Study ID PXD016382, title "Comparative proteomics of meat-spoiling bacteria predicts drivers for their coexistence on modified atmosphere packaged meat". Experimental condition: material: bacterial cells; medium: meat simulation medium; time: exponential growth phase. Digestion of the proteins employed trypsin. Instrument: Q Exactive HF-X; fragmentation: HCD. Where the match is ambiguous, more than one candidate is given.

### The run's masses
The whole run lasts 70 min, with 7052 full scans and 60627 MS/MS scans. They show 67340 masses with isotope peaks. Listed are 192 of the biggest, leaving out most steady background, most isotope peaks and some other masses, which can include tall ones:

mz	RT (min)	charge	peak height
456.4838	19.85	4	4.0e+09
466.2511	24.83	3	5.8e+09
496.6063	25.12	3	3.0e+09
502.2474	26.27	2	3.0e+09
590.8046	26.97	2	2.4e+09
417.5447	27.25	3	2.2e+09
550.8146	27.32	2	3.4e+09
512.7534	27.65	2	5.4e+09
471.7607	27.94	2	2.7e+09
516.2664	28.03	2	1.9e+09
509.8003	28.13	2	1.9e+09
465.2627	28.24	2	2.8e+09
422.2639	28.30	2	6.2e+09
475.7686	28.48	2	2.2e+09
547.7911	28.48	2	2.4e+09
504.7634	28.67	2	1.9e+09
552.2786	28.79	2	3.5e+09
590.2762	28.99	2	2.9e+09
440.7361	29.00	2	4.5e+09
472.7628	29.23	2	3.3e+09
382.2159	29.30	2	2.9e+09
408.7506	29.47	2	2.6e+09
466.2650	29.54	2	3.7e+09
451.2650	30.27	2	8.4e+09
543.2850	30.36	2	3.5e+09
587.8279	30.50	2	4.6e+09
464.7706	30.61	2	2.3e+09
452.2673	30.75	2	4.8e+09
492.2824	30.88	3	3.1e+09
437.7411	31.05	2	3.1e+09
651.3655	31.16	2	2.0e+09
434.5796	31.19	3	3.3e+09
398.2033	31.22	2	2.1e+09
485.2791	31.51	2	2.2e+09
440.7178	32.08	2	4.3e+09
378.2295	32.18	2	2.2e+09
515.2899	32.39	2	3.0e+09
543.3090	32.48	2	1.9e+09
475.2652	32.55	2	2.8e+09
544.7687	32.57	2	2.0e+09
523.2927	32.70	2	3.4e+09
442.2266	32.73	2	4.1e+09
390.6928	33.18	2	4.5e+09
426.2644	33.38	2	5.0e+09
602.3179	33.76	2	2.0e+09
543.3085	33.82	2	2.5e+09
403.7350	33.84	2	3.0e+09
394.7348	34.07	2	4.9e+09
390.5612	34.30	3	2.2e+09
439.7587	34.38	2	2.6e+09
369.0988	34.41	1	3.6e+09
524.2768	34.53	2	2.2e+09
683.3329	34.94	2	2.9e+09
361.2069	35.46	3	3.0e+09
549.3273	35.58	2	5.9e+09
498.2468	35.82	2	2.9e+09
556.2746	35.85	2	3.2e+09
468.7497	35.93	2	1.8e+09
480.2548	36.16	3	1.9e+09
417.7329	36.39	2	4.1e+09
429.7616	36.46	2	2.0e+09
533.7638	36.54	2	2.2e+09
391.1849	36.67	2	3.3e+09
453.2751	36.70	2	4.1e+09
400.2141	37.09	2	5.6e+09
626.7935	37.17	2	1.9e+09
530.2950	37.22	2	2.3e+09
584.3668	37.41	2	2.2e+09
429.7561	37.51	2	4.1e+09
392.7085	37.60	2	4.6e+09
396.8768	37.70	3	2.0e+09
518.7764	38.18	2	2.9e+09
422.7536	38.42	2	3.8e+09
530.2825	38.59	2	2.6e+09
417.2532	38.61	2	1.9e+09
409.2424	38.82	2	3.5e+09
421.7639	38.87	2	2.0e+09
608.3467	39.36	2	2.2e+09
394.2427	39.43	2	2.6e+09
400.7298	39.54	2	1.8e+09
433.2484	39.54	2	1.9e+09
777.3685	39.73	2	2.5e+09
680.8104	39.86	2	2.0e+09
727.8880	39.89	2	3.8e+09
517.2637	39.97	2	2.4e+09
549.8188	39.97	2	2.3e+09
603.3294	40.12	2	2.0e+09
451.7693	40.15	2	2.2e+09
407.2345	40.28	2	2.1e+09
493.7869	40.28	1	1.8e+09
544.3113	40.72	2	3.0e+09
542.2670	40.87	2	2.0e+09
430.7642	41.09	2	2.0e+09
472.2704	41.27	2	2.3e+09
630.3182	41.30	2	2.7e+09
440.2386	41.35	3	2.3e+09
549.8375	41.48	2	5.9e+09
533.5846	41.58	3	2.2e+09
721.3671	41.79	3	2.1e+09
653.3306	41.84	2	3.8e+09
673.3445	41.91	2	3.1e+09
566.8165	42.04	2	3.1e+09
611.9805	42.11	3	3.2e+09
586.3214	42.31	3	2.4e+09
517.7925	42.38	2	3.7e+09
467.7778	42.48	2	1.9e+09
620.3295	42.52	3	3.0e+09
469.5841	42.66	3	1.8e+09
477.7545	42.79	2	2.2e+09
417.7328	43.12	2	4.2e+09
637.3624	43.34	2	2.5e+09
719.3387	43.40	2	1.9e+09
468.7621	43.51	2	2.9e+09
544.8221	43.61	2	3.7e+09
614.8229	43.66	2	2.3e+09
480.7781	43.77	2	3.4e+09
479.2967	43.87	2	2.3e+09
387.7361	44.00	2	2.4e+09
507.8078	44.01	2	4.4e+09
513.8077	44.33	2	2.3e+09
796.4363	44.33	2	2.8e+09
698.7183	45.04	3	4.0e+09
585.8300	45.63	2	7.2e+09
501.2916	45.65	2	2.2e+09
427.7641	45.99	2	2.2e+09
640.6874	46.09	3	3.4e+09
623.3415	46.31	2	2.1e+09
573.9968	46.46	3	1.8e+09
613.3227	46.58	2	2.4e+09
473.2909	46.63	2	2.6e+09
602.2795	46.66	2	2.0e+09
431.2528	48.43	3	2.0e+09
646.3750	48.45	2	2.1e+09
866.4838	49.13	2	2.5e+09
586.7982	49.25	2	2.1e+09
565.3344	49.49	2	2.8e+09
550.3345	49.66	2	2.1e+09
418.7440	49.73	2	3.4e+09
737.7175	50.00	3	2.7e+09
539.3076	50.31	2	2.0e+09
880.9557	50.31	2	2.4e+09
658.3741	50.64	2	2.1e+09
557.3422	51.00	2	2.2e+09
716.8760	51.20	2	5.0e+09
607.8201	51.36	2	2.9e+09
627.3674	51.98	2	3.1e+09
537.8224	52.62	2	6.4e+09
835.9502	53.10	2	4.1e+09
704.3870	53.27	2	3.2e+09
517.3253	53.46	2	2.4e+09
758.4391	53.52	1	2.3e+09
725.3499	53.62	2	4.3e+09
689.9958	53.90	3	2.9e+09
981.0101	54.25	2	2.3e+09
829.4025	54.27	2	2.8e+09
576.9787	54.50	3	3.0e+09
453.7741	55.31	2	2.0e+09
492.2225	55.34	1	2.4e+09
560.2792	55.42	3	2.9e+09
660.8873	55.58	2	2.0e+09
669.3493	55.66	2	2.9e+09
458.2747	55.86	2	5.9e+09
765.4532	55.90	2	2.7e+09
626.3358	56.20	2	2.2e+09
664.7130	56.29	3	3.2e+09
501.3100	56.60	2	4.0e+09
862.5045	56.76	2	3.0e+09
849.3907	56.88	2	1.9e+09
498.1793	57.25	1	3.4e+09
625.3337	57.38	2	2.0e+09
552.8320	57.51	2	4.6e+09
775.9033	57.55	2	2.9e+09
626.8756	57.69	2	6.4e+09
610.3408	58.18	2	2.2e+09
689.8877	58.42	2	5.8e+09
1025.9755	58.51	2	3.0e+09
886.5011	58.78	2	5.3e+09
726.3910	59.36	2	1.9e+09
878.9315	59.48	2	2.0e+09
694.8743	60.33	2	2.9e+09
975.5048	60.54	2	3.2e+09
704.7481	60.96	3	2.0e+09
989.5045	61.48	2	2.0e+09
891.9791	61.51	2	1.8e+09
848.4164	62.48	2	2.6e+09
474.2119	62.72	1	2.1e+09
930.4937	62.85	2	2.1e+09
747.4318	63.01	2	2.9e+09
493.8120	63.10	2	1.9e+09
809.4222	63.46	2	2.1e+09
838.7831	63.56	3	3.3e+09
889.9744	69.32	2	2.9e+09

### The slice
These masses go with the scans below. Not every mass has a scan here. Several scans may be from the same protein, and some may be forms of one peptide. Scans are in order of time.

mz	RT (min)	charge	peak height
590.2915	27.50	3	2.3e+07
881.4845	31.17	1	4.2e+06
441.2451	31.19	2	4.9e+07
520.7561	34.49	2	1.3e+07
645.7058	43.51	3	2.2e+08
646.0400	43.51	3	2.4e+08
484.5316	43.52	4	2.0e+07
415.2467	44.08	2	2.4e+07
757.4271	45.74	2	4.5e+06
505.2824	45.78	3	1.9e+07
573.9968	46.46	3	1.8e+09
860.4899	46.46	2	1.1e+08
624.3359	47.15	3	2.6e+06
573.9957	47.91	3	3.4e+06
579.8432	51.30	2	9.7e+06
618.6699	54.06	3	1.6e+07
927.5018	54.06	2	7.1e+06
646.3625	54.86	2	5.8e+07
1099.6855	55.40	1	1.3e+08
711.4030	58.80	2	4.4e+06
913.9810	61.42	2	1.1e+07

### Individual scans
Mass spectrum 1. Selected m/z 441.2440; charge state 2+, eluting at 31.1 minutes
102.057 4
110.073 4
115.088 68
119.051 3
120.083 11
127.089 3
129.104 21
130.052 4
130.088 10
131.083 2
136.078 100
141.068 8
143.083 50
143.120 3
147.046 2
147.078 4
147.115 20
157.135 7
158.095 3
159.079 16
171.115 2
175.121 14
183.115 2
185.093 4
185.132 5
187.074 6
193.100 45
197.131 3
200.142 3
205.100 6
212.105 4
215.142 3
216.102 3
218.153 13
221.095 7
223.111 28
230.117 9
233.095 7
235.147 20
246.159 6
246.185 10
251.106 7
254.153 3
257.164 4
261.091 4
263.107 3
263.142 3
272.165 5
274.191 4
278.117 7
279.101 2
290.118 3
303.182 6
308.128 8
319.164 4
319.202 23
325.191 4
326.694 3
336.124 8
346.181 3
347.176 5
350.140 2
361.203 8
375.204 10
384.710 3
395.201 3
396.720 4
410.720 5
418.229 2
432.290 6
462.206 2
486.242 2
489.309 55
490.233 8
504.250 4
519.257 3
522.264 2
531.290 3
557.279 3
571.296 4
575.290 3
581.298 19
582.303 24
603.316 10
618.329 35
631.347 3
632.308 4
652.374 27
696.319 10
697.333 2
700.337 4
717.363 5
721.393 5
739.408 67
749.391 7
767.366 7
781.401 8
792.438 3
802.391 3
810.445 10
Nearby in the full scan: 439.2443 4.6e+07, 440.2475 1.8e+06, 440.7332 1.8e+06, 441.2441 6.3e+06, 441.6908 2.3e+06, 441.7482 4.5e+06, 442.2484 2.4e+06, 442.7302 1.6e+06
Rank 1: AASYGLTAK (prob. 0.99)
From: ABC transporter permease (KII88_02880, A0AB35FYQ9)
Fragment ions: 147.115 is y1 +K | 218.153 is y2 +A | 319.202 is y3 +T | 432.290 is y4 +L | 489.309 is y5 +G | 652.374 is y6 +Y | 326.694 is y6(2+) | 739.408 is y7 +S | 810.445 is y8 +A | 143.083 is b2 +AA | 230.117 is b3 +S | 129.104 is y1-H2O | 130.088 is y1-NH3 | 200.142 is y2-H2O | 721.393 is y7-H2O | 361.203 is y7-H2O(2+) | 792.438 is y8-H2O | 396.720 is y8-H2O(2+) | 212.105 is b3-H2O | 717.363 is b8-H2O | 115.088 is a2 | 131.083 is AS-CO internal | 141.068 is AS-H2O internal | 143.120 is GL-CO internal | 159.079 is AS internal | 171.115 is GL internal | 193.100 is YG-CO internal | 197.131 is LT-H2O internal | 215.142 is LT internal | 221.095 is YG internal | 223.111 is SY-CO internal | 233.095 is SY-H2O internal | 251.106 is SY internal | 254.153 is GLT-H2O internal | 272.165 is GLT internal | 290.118 is SYG-H2O internal | 308.128 is SYG internal | 136.078 is imm. Y

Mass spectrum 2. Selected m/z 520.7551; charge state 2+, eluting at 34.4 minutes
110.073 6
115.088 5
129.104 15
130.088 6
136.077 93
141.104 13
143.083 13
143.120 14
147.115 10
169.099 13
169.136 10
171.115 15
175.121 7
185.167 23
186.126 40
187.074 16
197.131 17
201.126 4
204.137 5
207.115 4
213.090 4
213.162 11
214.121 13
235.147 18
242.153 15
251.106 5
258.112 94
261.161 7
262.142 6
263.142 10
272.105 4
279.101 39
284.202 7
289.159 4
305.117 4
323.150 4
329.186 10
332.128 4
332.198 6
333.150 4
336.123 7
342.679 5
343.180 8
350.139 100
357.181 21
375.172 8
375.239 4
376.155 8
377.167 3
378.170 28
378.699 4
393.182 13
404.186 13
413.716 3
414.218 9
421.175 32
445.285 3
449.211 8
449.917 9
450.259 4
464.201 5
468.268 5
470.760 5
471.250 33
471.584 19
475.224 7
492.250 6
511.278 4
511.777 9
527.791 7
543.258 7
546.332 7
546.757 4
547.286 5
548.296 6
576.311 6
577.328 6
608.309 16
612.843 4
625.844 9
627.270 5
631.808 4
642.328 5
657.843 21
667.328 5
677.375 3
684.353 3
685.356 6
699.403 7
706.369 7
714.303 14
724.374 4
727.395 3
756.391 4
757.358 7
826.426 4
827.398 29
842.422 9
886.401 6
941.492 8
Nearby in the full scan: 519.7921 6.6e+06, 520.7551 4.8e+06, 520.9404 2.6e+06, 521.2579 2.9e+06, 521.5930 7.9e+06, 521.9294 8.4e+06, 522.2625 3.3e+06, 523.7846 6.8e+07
Rank 1: NVLSYSDDK (prob. 0.99)
From: ABC transporter permease (KII88_02880, A0AB35FYQ9)
Fragment ions: 147.115 is y1 +K | 262.142 is y2 +D | 377.167 is y3 +D | 464.201 is y4 +S | 627.270 is y5 +Y | 714.303 is y6 +S | 214.121 is b2 +NV | 129.104 is y1-H2O | 130.088 is y1-NH3 | 186.126 is a2 | 136.077 is imm. Y
Another precursor seems to contribute: AREEGVDEMTIANK, charge 3, m/z 521.60; its peaks: 261.161 is y2 | 332.198 is y3 | 445.285 is y4 | 543.258 is b5 | 546.332 is y5 | 642.328 is b6 | 677.375 is y6 | 757.358 is b7 | 886.401 is b8

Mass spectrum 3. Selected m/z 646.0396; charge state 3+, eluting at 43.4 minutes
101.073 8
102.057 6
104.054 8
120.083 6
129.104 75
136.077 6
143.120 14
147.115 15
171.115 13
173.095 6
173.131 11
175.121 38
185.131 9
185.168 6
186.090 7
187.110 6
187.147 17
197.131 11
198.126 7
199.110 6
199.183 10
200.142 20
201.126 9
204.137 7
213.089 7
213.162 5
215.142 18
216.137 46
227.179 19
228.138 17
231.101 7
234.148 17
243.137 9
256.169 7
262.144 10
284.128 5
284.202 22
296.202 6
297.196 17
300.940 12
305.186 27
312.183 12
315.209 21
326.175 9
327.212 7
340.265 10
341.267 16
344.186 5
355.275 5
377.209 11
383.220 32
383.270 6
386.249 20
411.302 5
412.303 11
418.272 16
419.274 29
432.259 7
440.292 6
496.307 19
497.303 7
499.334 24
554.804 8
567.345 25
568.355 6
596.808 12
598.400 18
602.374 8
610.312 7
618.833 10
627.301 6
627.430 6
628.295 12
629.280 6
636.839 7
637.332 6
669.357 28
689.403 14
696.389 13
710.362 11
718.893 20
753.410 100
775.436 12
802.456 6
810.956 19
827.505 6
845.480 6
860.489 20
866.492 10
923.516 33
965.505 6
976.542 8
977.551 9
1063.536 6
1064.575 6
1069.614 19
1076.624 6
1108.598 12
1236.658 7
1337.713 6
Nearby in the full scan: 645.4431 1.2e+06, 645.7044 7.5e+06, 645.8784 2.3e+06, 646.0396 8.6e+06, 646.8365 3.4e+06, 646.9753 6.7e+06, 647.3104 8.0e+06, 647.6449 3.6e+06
Rank 1: SKVALVTGAGQGIGEAIAHR as its M+1 isotope (prob. 0.99)
From: diacetyl reductase [(S)-acetoin forming] (KIJ07_01135, A0ABS7V0Y1)
Fragment ions: 175.121 is y1 +R | 312.183 is y2 +H | 383.220 is y3 +A | 496.307 is y4 +I | 567.345 is y5 +A | 696.389 is y6 +E | 753.410 is y7 +G | 377.209 is y7(2+) | 866.492 is y8 +I | 923.516 is y9 +G | 1108.598 is y11 +GQ | 554.804 is y11(2+) | 1236.658 is y13 +GA | 618.833 is y13(2+) | 1337.713 is y14 +T | 669.357 is y14(2+) | 718.893 is y15(2+) +V | 775.436 is y16(2+) +L | 810.956 is y17(2+) +A | 860.489 is y18(2+) +V | 216.137 is b2 +SK | 315.209 is b3 +V | 386.249 is b4 +A | 499.334 is b5 +L | 598.400 is b6 +V | 827.505 is b9 +TGA | 1069.614 is b12 +GQG | 198.126 is b2-H2O | 199.110 is b2-NH3 | 297.196 is b3-H2O | 143.120 is VA-CO internal | 171.115 is VA internal | 173.131 is VT-CO internal | 185.131 is AL internal | 185.168 is LV-CO internal | 186.090 is GQ internal | 201.126 is VT internal | 213.162 is LV internal | 228.138 is GIG internal | 256.169 is AIA internal | 284.202 is VAL internal | 383.270 is VALV internal | 101.073 is imm. Q | 102.057 is imm. E

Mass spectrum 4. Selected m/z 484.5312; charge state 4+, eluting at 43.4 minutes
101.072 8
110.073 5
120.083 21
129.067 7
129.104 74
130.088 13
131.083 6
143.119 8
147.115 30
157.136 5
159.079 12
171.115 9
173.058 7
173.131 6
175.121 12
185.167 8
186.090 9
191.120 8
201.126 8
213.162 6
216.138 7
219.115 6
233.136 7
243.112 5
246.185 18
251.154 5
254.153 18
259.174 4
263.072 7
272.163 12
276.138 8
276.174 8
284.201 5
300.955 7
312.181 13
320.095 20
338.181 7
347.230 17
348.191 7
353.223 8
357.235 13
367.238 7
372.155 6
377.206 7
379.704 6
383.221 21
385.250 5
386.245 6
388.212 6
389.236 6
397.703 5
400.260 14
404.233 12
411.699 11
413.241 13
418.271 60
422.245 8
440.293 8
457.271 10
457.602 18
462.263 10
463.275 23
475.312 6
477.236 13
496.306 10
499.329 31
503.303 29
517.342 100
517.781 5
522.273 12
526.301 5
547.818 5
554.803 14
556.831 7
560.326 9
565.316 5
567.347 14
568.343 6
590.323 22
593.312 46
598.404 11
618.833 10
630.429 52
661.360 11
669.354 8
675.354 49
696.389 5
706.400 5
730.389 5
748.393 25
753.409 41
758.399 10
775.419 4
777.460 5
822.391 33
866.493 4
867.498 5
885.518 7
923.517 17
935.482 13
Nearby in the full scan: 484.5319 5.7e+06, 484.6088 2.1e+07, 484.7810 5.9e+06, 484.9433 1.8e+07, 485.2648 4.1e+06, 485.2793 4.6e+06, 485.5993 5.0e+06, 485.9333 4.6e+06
Rank 1: SKVALVTGAGQGIGEAIAHR (prob. 0.99)
From: diacetyl reductase [(S)-acetoin forming] (KIJ07_01135, A0ABS7V0Y1)
Fragment ions: 175.121 is y1 +R | 312.181 is y2 +H | 383.221 is y3 +A | 496.306 is y4 +I | 567.347 is y5 +A | 696.389 is y6 +E | 753.409 is y7 +G | 377.206 is y7(2+) | 866.493 is y8 +I | 923.517 is y9 +G | 462.263 is y9(2+) | 554.803 is y11(2+) +GQ | 590.323 is y12(2+) +A | 618.833 is y13(2+) +G | 669.354 is y14(2+) +T | 216.138 is b2 +SK | 386.245 is b4 +VA | 499.329 is b5 +L | 598.404 is b6 +V | 517.781 is y10-NH3(2+) | 867.498 is b10-NH3 | 526.301 is b12-H2O(2+) | 186.090 is GAG internal | 243.112 is GQG internal | 284.201 is VAL internal | 385.250 is ALVT internal | 101.072 is imm. Q | 110.073 is imm. H
Another precursor seems to contribute: KFAGVGDM(ox)IVATVK, charge 3, m/z 484.61; its peaks: 147.115 is y1 | 246.185 is y2 | 276.174 is b2 | 347.230 is y3 | 404.233 is b4 | 418.271 is y4 | 503.303 is b5 | 517.342 is y5 | 560.326 is b6 | 630.429 is y6 | 675.354 is b7 | 777.460 is y7 | 822.391 is b8 | 935.482 is b9

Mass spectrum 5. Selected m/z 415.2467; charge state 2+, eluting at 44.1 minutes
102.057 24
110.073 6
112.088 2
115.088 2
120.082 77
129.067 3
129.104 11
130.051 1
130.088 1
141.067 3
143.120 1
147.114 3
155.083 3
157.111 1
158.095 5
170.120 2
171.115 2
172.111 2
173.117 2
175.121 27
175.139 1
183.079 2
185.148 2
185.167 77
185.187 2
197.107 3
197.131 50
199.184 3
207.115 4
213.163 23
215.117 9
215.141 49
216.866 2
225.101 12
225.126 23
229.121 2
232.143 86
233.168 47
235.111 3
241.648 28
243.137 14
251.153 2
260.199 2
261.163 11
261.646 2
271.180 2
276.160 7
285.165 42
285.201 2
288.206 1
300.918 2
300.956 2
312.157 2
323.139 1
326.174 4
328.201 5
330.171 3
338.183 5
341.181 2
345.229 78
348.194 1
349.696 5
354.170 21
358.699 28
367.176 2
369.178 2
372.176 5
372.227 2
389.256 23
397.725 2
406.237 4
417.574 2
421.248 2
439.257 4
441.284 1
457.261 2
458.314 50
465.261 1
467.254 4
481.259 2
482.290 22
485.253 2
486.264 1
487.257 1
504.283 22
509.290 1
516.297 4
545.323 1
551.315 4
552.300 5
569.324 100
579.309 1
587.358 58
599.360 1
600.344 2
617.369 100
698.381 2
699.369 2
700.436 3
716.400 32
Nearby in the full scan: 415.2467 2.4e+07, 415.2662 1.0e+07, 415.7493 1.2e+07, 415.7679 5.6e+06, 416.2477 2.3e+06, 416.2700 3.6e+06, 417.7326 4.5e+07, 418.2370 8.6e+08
Rank 1: ELELIGR (prob. 0.99)
From: MFS transporter (KII88_00070, A0AB35FWF7)
Fragment ions: 175.121 is y1 +R | 232.143 is y2 +G | 345.229 is y3 +I | 458.314 is y4 +L | 587.358 is y5 +E | 243.137 is b2 +EL | 157.111 is y1-H2O | 158.095 is y1-NH3 | 215.117 is y2-NH3 | 328.201 is y3-NH3 | 441.284 is y4-NH3 | 225.126 is b2-H2O | 354.170 is b3-H2O | 467.254 is b4-H2O | 102.057 is a1 | 215.141 is a2 | 112.088 is imm. R-NH3

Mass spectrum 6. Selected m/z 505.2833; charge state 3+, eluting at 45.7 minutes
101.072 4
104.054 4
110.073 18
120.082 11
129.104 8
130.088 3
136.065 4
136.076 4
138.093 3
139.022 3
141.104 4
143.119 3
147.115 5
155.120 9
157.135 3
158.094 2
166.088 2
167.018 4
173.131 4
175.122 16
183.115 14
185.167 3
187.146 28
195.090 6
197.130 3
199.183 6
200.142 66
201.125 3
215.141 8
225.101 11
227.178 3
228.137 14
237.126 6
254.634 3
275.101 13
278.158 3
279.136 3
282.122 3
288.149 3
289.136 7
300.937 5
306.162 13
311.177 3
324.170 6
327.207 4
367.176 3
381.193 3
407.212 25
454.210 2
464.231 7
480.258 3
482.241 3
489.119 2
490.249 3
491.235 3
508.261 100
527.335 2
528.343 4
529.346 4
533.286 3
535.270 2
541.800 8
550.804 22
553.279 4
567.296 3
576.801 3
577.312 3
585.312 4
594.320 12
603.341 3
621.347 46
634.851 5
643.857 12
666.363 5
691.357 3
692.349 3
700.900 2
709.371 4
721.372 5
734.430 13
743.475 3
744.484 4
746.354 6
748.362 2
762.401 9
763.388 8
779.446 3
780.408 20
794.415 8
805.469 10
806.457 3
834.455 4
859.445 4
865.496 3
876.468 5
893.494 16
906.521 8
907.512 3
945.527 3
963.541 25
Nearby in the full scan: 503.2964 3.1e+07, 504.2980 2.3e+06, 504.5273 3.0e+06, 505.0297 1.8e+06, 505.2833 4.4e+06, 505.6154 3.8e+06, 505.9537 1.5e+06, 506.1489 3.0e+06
Rank 1: NLVSHGTALITTMR (prob. 0.99)
From: MFS transporter (KII88_06425, A0AB35G058)
Fragment ions: 175.122 is y1 +R | 306.162 is y2 +M | 407.212 is y3 +T | 508.261 is y4 +T | 254.634 is y4(2+) | 621.347 is y5 +I | 311.177 is y5(2+) | 734.430 is y6 +L | 805.469 is y7 +A | 906.521 is y8 +T | 963.541 is y9 +G | 550.804 is y10(2+) +H | 594.320 is y11(2+) +S | 643.857 is y12(2+) +V | 228.137 is b2 +NL | 327.207 is b3 +V | 709.371 is b7 | 780.408 is b8 +A | 893.494 is b9 +L | 158.094 is y1-NH3 | 289.136 is y2-NH3 | 490.249 is y4-H2O | 491.235 is y4-NH3 | 603.341 is y5-H2O | 945.527 is y9-H2O | 541.800 is y10-H2O(2+) | 585.312 is y11-H2O(2+) | 634.851 is y12-H2O(2+) | 533.286 is b5-H2O | 691.357 is b7-H2O | 692.349 is b7-NH3 | 762.401 is b8-H2O | 763.388 is b8-NH3 | 876.468 is b9-NH3 | 200.142 is a2 | 865.496 is a9 | 187.146 is IT-CO internal | 195.090 is HG internal | 197.130 is IT-H2O internal | 199.183 is LI-CO internal | 215.141 is IT internal | 225.101 is SH internal | 227.178 is LI internal | 282.122 is SHG internal | 324.170 is VSH internal | 367.176 is HGTA internal | 381.193 is VSHG internal | 104.054 is imm. M | 110.073 is imm. H

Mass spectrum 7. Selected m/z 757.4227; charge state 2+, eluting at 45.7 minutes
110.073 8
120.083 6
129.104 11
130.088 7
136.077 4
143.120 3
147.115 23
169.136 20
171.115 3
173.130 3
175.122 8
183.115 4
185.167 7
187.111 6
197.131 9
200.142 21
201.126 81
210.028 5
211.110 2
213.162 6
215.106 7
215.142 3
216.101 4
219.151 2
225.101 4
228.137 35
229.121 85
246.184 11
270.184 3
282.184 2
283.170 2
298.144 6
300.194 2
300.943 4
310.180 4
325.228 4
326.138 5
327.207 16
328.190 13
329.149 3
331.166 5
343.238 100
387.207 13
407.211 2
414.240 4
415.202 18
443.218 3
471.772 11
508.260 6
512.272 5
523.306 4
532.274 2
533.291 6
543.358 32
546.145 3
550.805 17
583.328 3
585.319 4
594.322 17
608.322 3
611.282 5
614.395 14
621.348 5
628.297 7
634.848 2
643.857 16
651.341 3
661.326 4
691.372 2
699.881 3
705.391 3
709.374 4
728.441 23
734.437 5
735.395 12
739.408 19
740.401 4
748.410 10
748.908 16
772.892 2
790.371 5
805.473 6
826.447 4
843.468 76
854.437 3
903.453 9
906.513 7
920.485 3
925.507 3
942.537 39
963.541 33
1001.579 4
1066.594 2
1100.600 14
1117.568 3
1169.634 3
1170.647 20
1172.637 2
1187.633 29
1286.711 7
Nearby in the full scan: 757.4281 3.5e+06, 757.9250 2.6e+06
The same neutral mass as scan 6, at another charge and at about the same time. Recurring here: that scan's y5, y6, y7, y8, y9, y10(2+), y11(2+) and y12(2+).
Rank 1: NLVSHGTALITTMR (prob. 0.99)
From: MFS transporter (KII88_06425, A0AB35G058)
Fragment ions: 175.122 is y1 +R | 407.211 is y3 +TM | 508.260 is y4 +T | 621.348 is y5 +I | 734.437 is y6 +L | 805.473 is y7 +A | 906.513 is y8 +T | 963.541 is y9 +G | 1100.600 is y10 +H | 550.805 is y10(2+) | 1187.633 is y11 +S | 594.322 is y11(2+) | 1286.711 is y12 +V | 643.857 is y12(2+) | 228.137 is b2 +NL | 327.207 is b3 +V | 414.240 is b4 +S | 608.322 is b6 +HG | 709.374 is b7 +T | 1169.634 is y11-H2O | 585.319 is y11-H2O(2+) | 634.848 is y12-H2O(2+) | 211.110 is b2-NH3 | 310.180 is b3-NH3 | 533.291 is b5-H2O | 200.142 is a2 | 748.410 is precursor-H2O(2+) | 748.908 is precursor-NH3(2+) | 282.184 is LVS-H2O internal | 300.194 is LVS internal | 110.073 is imm. H

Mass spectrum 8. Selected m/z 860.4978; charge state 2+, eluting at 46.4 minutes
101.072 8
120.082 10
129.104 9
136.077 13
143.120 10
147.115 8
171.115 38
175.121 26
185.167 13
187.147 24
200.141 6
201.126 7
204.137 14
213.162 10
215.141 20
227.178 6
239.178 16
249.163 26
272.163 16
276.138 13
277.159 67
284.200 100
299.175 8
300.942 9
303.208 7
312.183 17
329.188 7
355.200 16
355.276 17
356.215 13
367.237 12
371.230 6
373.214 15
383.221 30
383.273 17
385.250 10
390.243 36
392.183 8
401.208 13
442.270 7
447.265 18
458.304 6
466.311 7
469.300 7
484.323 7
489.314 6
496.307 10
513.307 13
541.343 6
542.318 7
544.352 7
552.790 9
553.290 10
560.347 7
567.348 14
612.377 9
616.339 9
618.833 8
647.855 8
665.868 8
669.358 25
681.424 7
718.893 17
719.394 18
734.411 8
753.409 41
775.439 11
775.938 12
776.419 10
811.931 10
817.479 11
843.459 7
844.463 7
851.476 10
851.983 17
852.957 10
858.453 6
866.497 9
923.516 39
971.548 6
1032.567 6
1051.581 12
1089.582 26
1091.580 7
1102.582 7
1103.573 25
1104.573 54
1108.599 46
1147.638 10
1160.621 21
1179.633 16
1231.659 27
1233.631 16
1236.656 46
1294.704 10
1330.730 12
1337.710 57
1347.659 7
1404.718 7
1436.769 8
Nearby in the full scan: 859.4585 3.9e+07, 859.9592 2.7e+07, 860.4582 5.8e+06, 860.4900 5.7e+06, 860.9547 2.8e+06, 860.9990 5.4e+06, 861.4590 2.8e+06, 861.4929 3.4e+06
Against scan 4, the neutral mass is about 215.11 Da lighter. Shared peaks include that scan's y3, y4, y5, y7, y8, y9, y13(2+) and y14(2+).
Rank 1: VALVTGAGQGIGEAIAHR (prob. 0.90)
From: diacetyl reductase [(S)-acetoin forming] (KIJ07_01135, A0ABS7V0Y1)
Fragment ions: 175.121 is y1 +R | 312.183 is y2 +H | 383.221 is y3 +A | 496.307 is y4 +I | 567.348 is y5 +A | 753.409 is y7 +GE | 866.497 is y8 +I | 923.516 is y9 +G | 1051.581 is y10 +Q | 1108.599 is y11 +G | 1179.633 is y12 +A | 1236.656 is y13 +G | 618.833 is y13(2+) | 1337.710 is y14 +T | 669.358 is y14(2+) | 1436.769 is y15 +V | 718.893 is y15(2+) | 775.439 is y16(2+) +L | 171.115 is b2 +VA | 284.200 is b3 +L | 383.273 is b4 +V | 484.323 is b5 +T | 541.343 is b6 +G | 612.377 is b7 +A | 1091.580 is y11-NH3 | 466.311 is b5-H2O | 143.120 is a2 | 355.276 is a4 | 851.476 is precursor-H2O(2+) | 851.983 is precursor-NH3(2+) | 299.175 is QGI internal | 329.188 is VTGA internal | 385.250 is ALVT internal | 101.072 is imm. Q | 719.394 is y15(2+) M+1 | 775.938 is y16(2+) M+1

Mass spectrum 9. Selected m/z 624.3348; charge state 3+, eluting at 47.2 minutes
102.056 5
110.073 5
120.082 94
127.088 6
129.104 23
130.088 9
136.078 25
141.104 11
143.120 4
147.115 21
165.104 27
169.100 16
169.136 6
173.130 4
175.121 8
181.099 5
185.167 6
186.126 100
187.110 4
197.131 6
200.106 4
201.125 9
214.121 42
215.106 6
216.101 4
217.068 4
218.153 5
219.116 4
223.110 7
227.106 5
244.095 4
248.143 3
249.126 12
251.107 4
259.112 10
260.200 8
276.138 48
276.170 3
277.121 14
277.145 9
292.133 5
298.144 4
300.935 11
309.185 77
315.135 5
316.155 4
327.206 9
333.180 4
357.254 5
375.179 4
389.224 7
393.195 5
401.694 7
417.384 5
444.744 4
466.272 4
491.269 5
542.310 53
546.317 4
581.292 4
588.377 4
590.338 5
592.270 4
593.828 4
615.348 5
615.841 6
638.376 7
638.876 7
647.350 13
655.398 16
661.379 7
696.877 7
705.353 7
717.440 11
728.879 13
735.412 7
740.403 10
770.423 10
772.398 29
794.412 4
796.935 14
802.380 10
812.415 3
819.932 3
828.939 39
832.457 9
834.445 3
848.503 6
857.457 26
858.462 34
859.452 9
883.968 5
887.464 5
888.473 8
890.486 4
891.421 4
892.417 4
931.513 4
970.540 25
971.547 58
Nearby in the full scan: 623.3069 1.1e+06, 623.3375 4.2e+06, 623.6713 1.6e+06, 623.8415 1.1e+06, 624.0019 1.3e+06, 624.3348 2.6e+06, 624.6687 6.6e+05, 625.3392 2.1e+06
Rank 1: NVLSYSDDKIM(ox)SQLIK as its M+1 isotope (prob. 0.99)
From: ABC transporter permease (KII88_02880, A0AB35FYQ9)
Fragment ions: 147.115 is y1 +K | 260.200 is y2 +I | 588.377 is y5 +SQL | 735.412 is y6 +M(ox) | 848.503 is y7 +I | 546.317 is y9(2+) +DK | 647.350 is y11(2+) +SD | 728.879 is y12(2+) +Y | 772.398 is y13(2+) +S | 828.939 is y14(2+) +L | 214.121 is b2 +NV | 327.206 is b3 +L | 129.104 is y1-H2O | 130.088 is y1-NH3 | 615.348 is y11-CH4SO(2+) | 696.877 is y12-CH4SO(2+) | 796.935 is y14-CH4SO(2+) | 819.932 is y14-H2O(2+) | 186.126 is a2 | 389.224 is KIM(ox) internal | 136.078 is imm. Y

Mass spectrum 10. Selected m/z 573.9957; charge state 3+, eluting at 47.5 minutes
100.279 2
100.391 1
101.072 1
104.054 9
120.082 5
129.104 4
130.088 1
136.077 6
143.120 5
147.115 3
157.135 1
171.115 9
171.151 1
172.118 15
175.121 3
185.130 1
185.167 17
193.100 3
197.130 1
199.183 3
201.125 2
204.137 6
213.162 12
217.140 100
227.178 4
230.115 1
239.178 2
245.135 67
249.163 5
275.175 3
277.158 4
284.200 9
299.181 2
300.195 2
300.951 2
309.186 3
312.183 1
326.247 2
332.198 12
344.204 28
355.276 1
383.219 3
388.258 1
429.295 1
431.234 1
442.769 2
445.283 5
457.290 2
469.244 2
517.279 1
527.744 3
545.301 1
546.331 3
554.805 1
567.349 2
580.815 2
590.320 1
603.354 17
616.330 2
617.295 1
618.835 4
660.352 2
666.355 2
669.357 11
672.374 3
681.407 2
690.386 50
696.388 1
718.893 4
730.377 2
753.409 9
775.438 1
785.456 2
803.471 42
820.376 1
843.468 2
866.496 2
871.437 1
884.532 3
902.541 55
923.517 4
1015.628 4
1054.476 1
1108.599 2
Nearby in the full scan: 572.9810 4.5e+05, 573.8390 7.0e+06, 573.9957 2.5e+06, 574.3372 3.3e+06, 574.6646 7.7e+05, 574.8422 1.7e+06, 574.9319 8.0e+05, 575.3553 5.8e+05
Same neutral mass as scan 8, in a different charge state. The peaks in common include scan 8's y7, y8, y9, y11, y13(2+), y14(2+), y15(2+) and y16(2+).
Rank 1: VALVTGAGQGIGEAIAHR (prob. 0.90)
From: diacetyl reductase [(S)-acetoin forming] (KIJ07_01135, A0ABS7V0Y1)
Fragment ions: 175.121 is y1 +R | 312.183 is y2 +H | 383.219 is y3 +A | 567.349 is y5 +AI | 696.388 is y6 +E | 753.409 is y7 +G | 866.496 is y8 +I | 923.517 is y9 +G | 1108.599 is y11 +GQ | 554.805 is y11(2+) | 590.320 is y12(2+) +A | 618.835 is y13(2+) +G | 669.357 is y14(2+) +T | 718.893 is y15(2+) +V | 775.438 is y16(2+) +L | 171.115 is b2 +VA | 284.200 is b3 +L | 660.352 is y14-H2O(2+) | 143.120 is a2 | 101.072 is imm. Q
Another precursor seems to contribute: MIVLSGTIGAGK, charge 2, m/z 573.84; its peaks: 147.115 is y1 | 204.137 is y2 | 245.135 is b2 | 275.175 is y3 | 332.198 is y4 | 344.204 is b3 | 445.283 is y5 | 457.290 is b4 | 546.331 is y6 | 603.354 is y7 | 690.386 is y8 | 803.471 is y9 | 902.541 is y10 | 1015.628 is y11

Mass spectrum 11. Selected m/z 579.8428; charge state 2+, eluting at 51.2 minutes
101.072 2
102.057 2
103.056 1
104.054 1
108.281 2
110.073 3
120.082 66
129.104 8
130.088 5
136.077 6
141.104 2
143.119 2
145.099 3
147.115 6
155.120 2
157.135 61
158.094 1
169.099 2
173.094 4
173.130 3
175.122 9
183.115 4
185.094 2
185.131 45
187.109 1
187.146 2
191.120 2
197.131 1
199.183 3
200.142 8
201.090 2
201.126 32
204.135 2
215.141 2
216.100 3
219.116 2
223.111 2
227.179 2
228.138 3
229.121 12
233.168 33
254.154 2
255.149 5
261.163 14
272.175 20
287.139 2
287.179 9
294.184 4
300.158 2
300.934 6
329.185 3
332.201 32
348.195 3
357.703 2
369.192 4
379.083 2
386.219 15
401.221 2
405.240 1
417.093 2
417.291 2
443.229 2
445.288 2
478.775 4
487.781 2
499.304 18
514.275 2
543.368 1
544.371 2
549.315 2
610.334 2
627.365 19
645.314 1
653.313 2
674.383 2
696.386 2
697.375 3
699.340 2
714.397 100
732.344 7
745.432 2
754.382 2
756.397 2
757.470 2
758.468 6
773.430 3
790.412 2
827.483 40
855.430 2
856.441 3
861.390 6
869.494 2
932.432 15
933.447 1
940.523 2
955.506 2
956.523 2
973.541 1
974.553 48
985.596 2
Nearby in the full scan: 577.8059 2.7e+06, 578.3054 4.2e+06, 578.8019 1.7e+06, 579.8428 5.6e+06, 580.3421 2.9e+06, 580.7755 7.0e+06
Rank 1: AIFLSQLNPR (prob. 0.99)
From: MFS transporter (KII88_06425, A0AB35G058)
Fragment ions: 175.122 is y1 +R | 272.175 is y2 +P | 386.219 is y3 +N | 499.304 is y4 +L | 627.365 is y5 +Q | 714.397 is y6 +S | 357.703 is y6(2+) | 827.483 is y7 +L | 974.553 is y8 +F | 487.781 is y8(2+) | 185.131 is b2 +AI | 332.201 is b3 +F | 445.288 is b4 +L | 158.094 is y1-NH3 | 255.149 is y2-NH3 | 369.192 is y3-NH3 | 610.334 is y5-NH3 | 696.386 is y6-H2O | 697.375 is y6-NH3 | 405.240 is y7-H2O(2+) | 478.775 is y8-H2O(2+) | 869.494 is b8-H2O | 157.135 is a2 | 417.291 is a4 | 173.130 is LS-CO internal | 183.115 is LS-H2O internal | 200.142 is LN-CO internal | 201.126 is LS internal | 216.100 is SQ internal | 228.138 is LN internal | 233.168 is IF-CO internal | 261.163 is IF internal | 329.185 is LSQ internal | 348.195 is FLS internal | 443.229 is SQLN internal | 101.072 is imm. Q | 120.082 is imm. F

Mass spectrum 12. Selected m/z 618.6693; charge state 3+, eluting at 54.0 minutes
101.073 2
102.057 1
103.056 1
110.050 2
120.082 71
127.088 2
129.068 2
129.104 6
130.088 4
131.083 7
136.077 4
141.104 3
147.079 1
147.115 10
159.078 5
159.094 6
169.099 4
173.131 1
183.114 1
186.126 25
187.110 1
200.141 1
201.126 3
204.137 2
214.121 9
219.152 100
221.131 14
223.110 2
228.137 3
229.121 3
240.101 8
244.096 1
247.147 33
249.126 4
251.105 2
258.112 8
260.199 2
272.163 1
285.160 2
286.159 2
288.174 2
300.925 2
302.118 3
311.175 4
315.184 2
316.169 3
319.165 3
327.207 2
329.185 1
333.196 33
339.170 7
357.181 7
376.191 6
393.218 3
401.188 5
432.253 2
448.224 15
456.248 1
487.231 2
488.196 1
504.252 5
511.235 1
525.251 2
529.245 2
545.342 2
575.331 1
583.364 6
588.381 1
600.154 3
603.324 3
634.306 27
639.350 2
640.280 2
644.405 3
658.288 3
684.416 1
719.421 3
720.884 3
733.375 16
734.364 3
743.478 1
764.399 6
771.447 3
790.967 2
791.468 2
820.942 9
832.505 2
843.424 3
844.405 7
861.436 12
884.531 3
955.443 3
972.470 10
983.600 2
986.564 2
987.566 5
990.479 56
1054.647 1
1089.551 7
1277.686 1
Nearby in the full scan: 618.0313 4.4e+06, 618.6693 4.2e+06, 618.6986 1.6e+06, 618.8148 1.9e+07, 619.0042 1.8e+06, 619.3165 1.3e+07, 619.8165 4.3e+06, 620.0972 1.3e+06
Against scan 2, the neutral mass is about 813.49 Da heavier. Recurring here: scan 2's b2 and y1. Moved by the same mass: scan 2's y4 to 1277.686 (y11 here).
Rank 1: NVLSYSDDKIMSQLIK (prob. 0.90)
From: ABC transporter permease (KII88_02880, A0AB35FYQ9)
Fragment ions: 147.115 is y1 +K | 260.199 is y2 +I | 588.381 is y5 +SQL | 719.421 is y6 +M | 832.505 is y7 +I | 1277.686 is y11 | 639.350 is y11(2+) | 720.884 is y12(2+) +Y | 764.399 is y13(2+) +S | 820.942 is y14(2+) +L | 214.121 is b2 +NV | 327.207 is b3 +L | 129.104 is y1-H2O | 130.088 is y1-NH3 | 186.126 is a2 | 101.073 is imm. Q | 136.077 is imm. Y
Another precursor seems to contribute: FVEQVWDWK, charge 2, m/z 618.81; its peaks: 247.147 is b2 | 333.196 is y2 | 376.191 is b3 | 448.224 is y3 | 504.252 is b4 | 603.324 is b5 | 634.306 is y4 | 733.375 is y5 | 861.436 is y6 | 990.479 is y7 | 1089.551 is y8

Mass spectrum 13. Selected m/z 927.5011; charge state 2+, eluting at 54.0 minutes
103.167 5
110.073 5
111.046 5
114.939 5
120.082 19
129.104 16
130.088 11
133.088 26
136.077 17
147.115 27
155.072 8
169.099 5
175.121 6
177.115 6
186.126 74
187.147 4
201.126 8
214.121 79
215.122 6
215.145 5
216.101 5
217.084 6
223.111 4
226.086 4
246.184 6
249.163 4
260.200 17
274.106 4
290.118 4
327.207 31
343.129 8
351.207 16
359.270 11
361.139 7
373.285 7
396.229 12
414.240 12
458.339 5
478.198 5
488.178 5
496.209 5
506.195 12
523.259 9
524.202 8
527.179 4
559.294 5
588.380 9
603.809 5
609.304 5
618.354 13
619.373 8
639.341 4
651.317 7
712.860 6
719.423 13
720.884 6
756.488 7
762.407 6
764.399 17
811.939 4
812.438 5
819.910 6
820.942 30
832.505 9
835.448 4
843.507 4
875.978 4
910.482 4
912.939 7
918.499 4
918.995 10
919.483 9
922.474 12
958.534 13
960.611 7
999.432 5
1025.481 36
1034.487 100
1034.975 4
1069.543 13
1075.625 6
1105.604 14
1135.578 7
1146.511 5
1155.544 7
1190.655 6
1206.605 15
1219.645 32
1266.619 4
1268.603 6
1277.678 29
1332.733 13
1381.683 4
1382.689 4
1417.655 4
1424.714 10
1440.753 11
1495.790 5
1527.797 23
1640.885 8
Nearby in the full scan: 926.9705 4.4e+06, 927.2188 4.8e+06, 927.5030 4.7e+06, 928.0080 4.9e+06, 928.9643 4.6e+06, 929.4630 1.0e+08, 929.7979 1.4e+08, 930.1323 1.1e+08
Same neutral mass as scan 12, in a different charge state and at about the same time. Shared peaks include scan 12's y1, y2, y5, y6, y7, y12(2+), y13(2+) and y14(2+).
Rank 1: NVLSYSDDKIMSQLIK (prob. 0.99)
From: ABC transporter permease (KII88_02880, A0AB35FYQ9)
Fragment ions: 147.115 is y1 +K | 260.200 is y2 +I | 373.285 is y3 +L | 588.380 is y5 +SQ | 719.423 is y6 +M | 832.505 is y7 +I | 960.611 is y8 +K | 1075.625 is y9 +D | 1190.655 is y10 +D | 1440.753 is y12 +YS | 720.884 is y12(2+) | 1527.797 is y13 +S | 764.399 is y13(2+) | 1640.885 is y14 +L | 820.942 is y14(2+) | 214.121 is b2 +NV | 327.207 is b3 +L | 414.240 is b4 +S | 1135.578 is b10 | 1266.619 is b11 +M | 129.104 is y1-H2O | 130.088 is y1-NH3 | 811.939 is y14-H2O(2+) | 396.229 is b4-H2O | 559.294 is b5-H2O | 186.126 is a2 | 918.499 is precursor-H2O(2+) | 918.995 is precursor-NH3(2+) | 201.126 is LS internal | 216.101 is SQ internal | 136.077 is imm. Y | 812.438 is y14-H2O(2+) M+1
Another precursor seems to contribute: TDGSYINFDENAAVIVK, charge 2, m/z 928.47; its peaks: 217.084 is b2 | 246.184 is y2 | 274.106 is b3 | 359.270 is y3 | 361.139 is b4 | 458.339 is y4 | 524.202 is b5 | 843.507 is y8 | 958.534 is y9 | 1105.604 is y10 | 1219.645 is y11 | 1332.733 is y12 | 1495.790 is y13

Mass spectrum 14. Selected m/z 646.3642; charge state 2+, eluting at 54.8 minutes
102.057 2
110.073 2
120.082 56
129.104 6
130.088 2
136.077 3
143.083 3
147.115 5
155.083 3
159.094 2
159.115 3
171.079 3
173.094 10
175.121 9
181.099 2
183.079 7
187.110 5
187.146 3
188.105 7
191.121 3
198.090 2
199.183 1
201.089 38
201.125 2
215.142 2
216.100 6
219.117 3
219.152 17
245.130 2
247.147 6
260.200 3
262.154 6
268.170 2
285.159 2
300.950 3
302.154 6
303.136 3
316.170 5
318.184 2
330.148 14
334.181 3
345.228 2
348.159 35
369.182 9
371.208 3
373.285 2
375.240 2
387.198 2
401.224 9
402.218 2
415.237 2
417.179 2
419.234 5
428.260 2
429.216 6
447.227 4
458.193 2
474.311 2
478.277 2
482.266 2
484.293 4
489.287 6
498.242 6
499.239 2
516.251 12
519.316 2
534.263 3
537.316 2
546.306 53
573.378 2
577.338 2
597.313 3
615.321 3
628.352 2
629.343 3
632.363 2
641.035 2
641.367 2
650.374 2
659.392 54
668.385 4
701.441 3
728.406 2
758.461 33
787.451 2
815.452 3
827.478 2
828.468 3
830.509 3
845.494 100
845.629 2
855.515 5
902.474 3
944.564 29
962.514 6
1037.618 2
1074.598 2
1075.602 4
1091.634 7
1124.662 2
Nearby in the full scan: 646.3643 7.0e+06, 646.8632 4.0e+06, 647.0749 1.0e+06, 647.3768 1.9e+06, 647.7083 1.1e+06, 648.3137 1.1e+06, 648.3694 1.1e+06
Rank 1: EAFVSVLGNISR (prob. 0.99)
From: ABC transporter permease (KII88_02880, A0AB35FYQ9)
Fragment ions: 175.121 is y1 +R | 262.154 is y2 +S | 375.240 is y3 +I | 489.287 is y4 +N | 546.306 is y5 +G | 659.392 is y6 +L | 758.461 is y7 +V | 845.494 is y8 +S | 944.564 is y9 +V | 1091.634 is y10 +F | 201.089 is b2 +EA | 348.159 is b3 +F | 447.227 is b4 +V | 534.263 is b5 +S | 245.130 is y2-NH3 | 827.478 is y8-H2O | 828.468 is y8-NH3 | 1074.598 is y10-NH3 | 537.316 is y10-H2O(2+) | 183.079 is b2-H2O | 330.148 is b3-H2O | 429.216 is b4-H2O | 516.251 is b5-H2O | 615.321 is b6-H2O | 728.406 is b7-H2O | 102.057 is a1 | 173.094 is a2 | 419.234 is a4 | 159.115 is VS-CO internal | 187.110 is VS internal | 191.121 is AF-CO internal | 201.125 is IS internal | 219.117 is AF internal | 219.152 is FV-CO internal | 247.147 is FV internal | 285.159 is LGN internal | 316.170 is FVS-H2O internal | 318.184 is AFV internal | 334.181 is FVS internal | 120.082 is imm. F

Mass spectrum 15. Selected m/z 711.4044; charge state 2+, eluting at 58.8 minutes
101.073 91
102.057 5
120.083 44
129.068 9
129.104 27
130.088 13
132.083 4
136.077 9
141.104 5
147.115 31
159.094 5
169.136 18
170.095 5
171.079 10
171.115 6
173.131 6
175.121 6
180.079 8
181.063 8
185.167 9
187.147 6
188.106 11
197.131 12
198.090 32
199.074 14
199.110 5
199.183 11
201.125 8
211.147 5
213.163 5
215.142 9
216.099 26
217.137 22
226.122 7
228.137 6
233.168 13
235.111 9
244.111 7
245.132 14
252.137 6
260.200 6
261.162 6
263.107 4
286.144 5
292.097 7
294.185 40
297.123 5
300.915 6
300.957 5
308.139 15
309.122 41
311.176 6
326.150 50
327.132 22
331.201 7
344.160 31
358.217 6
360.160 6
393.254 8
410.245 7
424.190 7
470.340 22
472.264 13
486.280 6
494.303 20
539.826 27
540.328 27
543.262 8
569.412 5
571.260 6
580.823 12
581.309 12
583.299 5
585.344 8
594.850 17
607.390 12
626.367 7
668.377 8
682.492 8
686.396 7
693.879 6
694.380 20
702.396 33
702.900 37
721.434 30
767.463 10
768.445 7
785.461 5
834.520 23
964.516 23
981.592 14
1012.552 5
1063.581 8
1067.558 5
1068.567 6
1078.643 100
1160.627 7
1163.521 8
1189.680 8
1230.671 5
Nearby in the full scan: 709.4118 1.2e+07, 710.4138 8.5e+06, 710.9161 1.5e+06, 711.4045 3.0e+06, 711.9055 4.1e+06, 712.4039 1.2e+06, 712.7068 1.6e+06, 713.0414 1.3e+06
Rank 1: QSQPFLNLTVFK (prob. 0.99)
From: MFS transporter (KII88_06425, A0AB35G058)
Fragment ions: 147.115 is y1 +K | 294.185 is y2 +F | 393.254 is y3 +V | 494.303 is y4 +T | 607.390 is y5 +L | 721.434 is y6 +N | 834.520 is y7 +L | 981.592 is y8 +F | 1078.643 is y9 +P | 539.826 is y9(2+) | 216.099 is b2 +QS | 344.160 is b3 +Q | 129.104 is y1-H2O | 130.088 is y1-NH3 | 1189.680 is y10-NH3 | 594.850 is y10-H2O(2+) | 198.090 is b2-H2O | 199.074 is b2-NH3 | 326.150 is b3-H2O | 327.132 is b3-NH3 | 424.190 is b4-NH3 | 571.260 is b5-NH3 | 101.073 is a1 | 188.106 is a2 | 702.396 is precursor-H2O(2+) | 173.131 is TV-CO internal | 187.147 is LT-CO internal | 197.131 is LT-H2O internal | 201.125 is TV internal | 215.142 is LT internal | 217.137 is PF-CO internal | 226.122 is QP internal | 228.137 is LN internal | 233.168 is FL-CO internal | 245.132 is PF internal | 261.162 is FL internal | 358.217 is PFL internal | 472.264 is PFLN internal | 585.344 is PFLNL internal | 686.396 is PFLNLT internal | 120.083 is imm. F | 540.328 is y9(2+) M+1 | 702.900 is precursor-H2O(2+) M+1
Another precursor seems to contribute: KPLM(ox)PQLNEPTAIIVPLLK, charge 3, m/z 711.10; its peaks: 260.200 is y2 | 470.340 is y4 | 486.280 is b4 | 569.412 is y5 | 682.492 is y6

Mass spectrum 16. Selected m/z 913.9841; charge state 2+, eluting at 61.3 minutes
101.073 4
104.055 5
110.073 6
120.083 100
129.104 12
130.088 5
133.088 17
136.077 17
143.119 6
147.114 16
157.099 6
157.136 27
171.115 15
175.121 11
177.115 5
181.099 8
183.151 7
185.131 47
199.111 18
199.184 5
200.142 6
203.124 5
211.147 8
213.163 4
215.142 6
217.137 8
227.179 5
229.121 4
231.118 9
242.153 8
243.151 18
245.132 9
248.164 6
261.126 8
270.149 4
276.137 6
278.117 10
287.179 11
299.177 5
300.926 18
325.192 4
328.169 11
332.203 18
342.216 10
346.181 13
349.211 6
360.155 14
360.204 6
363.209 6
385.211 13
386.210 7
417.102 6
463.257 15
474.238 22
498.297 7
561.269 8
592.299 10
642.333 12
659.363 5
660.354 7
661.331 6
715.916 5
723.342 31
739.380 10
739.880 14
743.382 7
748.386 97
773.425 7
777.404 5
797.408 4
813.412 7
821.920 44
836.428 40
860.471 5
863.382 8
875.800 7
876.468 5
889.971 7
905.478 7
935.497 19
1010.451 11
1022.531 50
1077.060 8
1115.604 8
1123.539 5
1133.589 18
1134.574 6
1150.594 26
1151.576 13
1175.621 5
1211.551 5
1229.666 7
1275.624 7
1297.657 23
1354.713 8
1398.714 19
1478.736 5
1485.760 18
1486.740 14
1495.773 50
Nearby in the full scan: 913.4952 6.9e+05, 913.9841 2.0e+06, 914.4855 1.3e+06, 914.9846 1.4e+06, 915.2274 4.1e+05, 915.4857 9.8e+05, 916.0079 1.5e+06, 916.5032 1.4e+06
Rank 1: ALFPTFQSVIMENTTK (prob. 0.99)
From: MFS transporter (KII88_06425, A0AB35G058)
Fragment ions: 147.114 is y1 +K | 248.164 is y2 +T | 349.211 is y3 +T | 463.257 is y4 +N | 592.299 is y5 +E | 723.342 is y6 +M | 836.428 is y7 +I | 935.497 is y8 +V | 1022.531 is y9 +S | 1150.594 is y10 +Q | 1297.657 is y11 +F | 1398.714 is y12 +T | 1495.773 is y13 +P | 748.386 is y13(2+) | 821.920 is y14(2+) +F | 185.131 is b2 +AL | 332.203 is b3 +F | 1478.736 is b13 | 129.104 is y1-H2O | 130.088 is y1-NH3 | 739.380 is y13-H2O(2+) | 739.880 is y13-NH3(2+) | 813.412 is y14-NH3(2+) | 659.363 is b6-H2O | 157.136 is a2 | 905.478 is precursor-NH3(2+) | 171.115 is PT-CO internal | 181.099 is PT-H2O internal | 199.111 is PT internal | 213.163 is VI internal | 217.137 is FP-CO internal | 245.132 is FP internal | 276.137 is FQ internal | 328.169 is FPT-H2O internal | 346.181 is FPT internal | 474.238 is PTFQ internal | 101.073 is imm. Q | 104.055 is imm. M | 120.083 is imm. F

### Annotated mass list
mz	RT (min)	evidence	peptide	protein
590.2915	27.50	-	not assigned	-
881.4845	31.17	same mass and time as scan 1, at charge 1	AASYGLTAK	ABC transporter permease (A0AB35FYQ9)
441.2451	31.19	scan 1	AASYGLTAK	ABC transporter permease (A0AB35FYQ9)
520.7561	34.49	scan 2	NVLSYSDDK	ABC transporter permease (A0AB35FYQ9)
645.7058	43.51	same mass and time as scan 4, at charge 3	SKVALVTGAGQGIGEAIAHR	diacetyl reductase [(S)-acetoin forming] (A0ABS7V0Y1)
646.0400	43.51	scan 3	SKVALVTGAGQGIGEAIAHR as its M+1 isotope	diacetyl reductase [(S)-acetoin forming] (A0ABS7V0Y1)
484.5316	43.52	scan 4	SKVALVTGAGQGIGEAIAHR	diacetyl reductase [(S)-acetoin forming] (A0ABS7V0Y1)
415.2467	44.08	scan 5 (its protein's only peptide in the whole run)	ELELIGR	MFS transporter (A0AB35FWF7) (rests on one peptide)
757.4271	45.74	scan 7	NLVSHGTALITTMR	MFS transporter (A0AB35G058)
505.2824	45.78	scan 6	NLVSHGTALITTMR	MFS transporter (A0AB35G058)
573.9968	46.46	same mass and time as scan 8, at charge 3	VALVTGAGQGIGEAIAHR	diacetyl reductase [(S)-acetoin forming] (A0ABS7V0Y1)
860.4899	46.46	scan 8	VALVTGAGQGIGEAIAHR	diacetyl reductase [(S)-acetoin forming] (A0ABS7V0Y1)
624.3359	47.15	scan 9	NVLSYSDDKIM(ox)SQLIK as its M+1 isotope	ABC transporter permease (A0AB35FYQ9)
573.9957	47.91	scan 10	VALVTGAGQGIGEAIAHR	diacetyl reductase [(S)-acetoin forming] (A0ABS7V0Y1)
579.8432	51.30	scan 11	AIFLSQLNPR	MFS transporter (A0AB35G058)
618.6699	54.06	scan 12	NVLSYSDDKIMSQLIK	ABC transporter permease (A0AB35FYQ9)
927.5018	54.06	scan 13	NVLSYSDDKIMSQLIK	ABC transporter permease (A0AB35FYQ9)
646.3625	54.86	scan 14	EAFVSVLGNISR	ABC transporter permease (A0AB35FYQ9)
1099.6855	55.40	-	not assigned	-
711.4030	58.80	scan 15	QSQPFLNLTVFK	MFS transporter (A0AB35G058)
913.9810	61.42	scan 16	ALFPTFQSVIMENTTK	MFS transporter (A0AB35G058)

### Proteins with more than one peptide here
- Scans 1, 2, 9, 12, 13 and 14: 4 peptides of ABC transporter permease (KII88_02880, A0AB35FYQ9). These scans cover residues 120-131, 135-143 and 387-402 of its 409 residues.
- Scans 3, 4, 8 and 10: 2 peptides of diacetyl reductase [(S)-acetoin forming] (KIJ07_01135, A0ABS7V0Y1). These scans cover residues 2-21 of its 256 residues.
- Scans 6, 7, 11, 15 and 16: 4 peptides of MFS transporter (KII88_06425, A0AB35G058). These scans cover residues 114-129, 247-258, 306-315 and 383-396 of its 453 residues.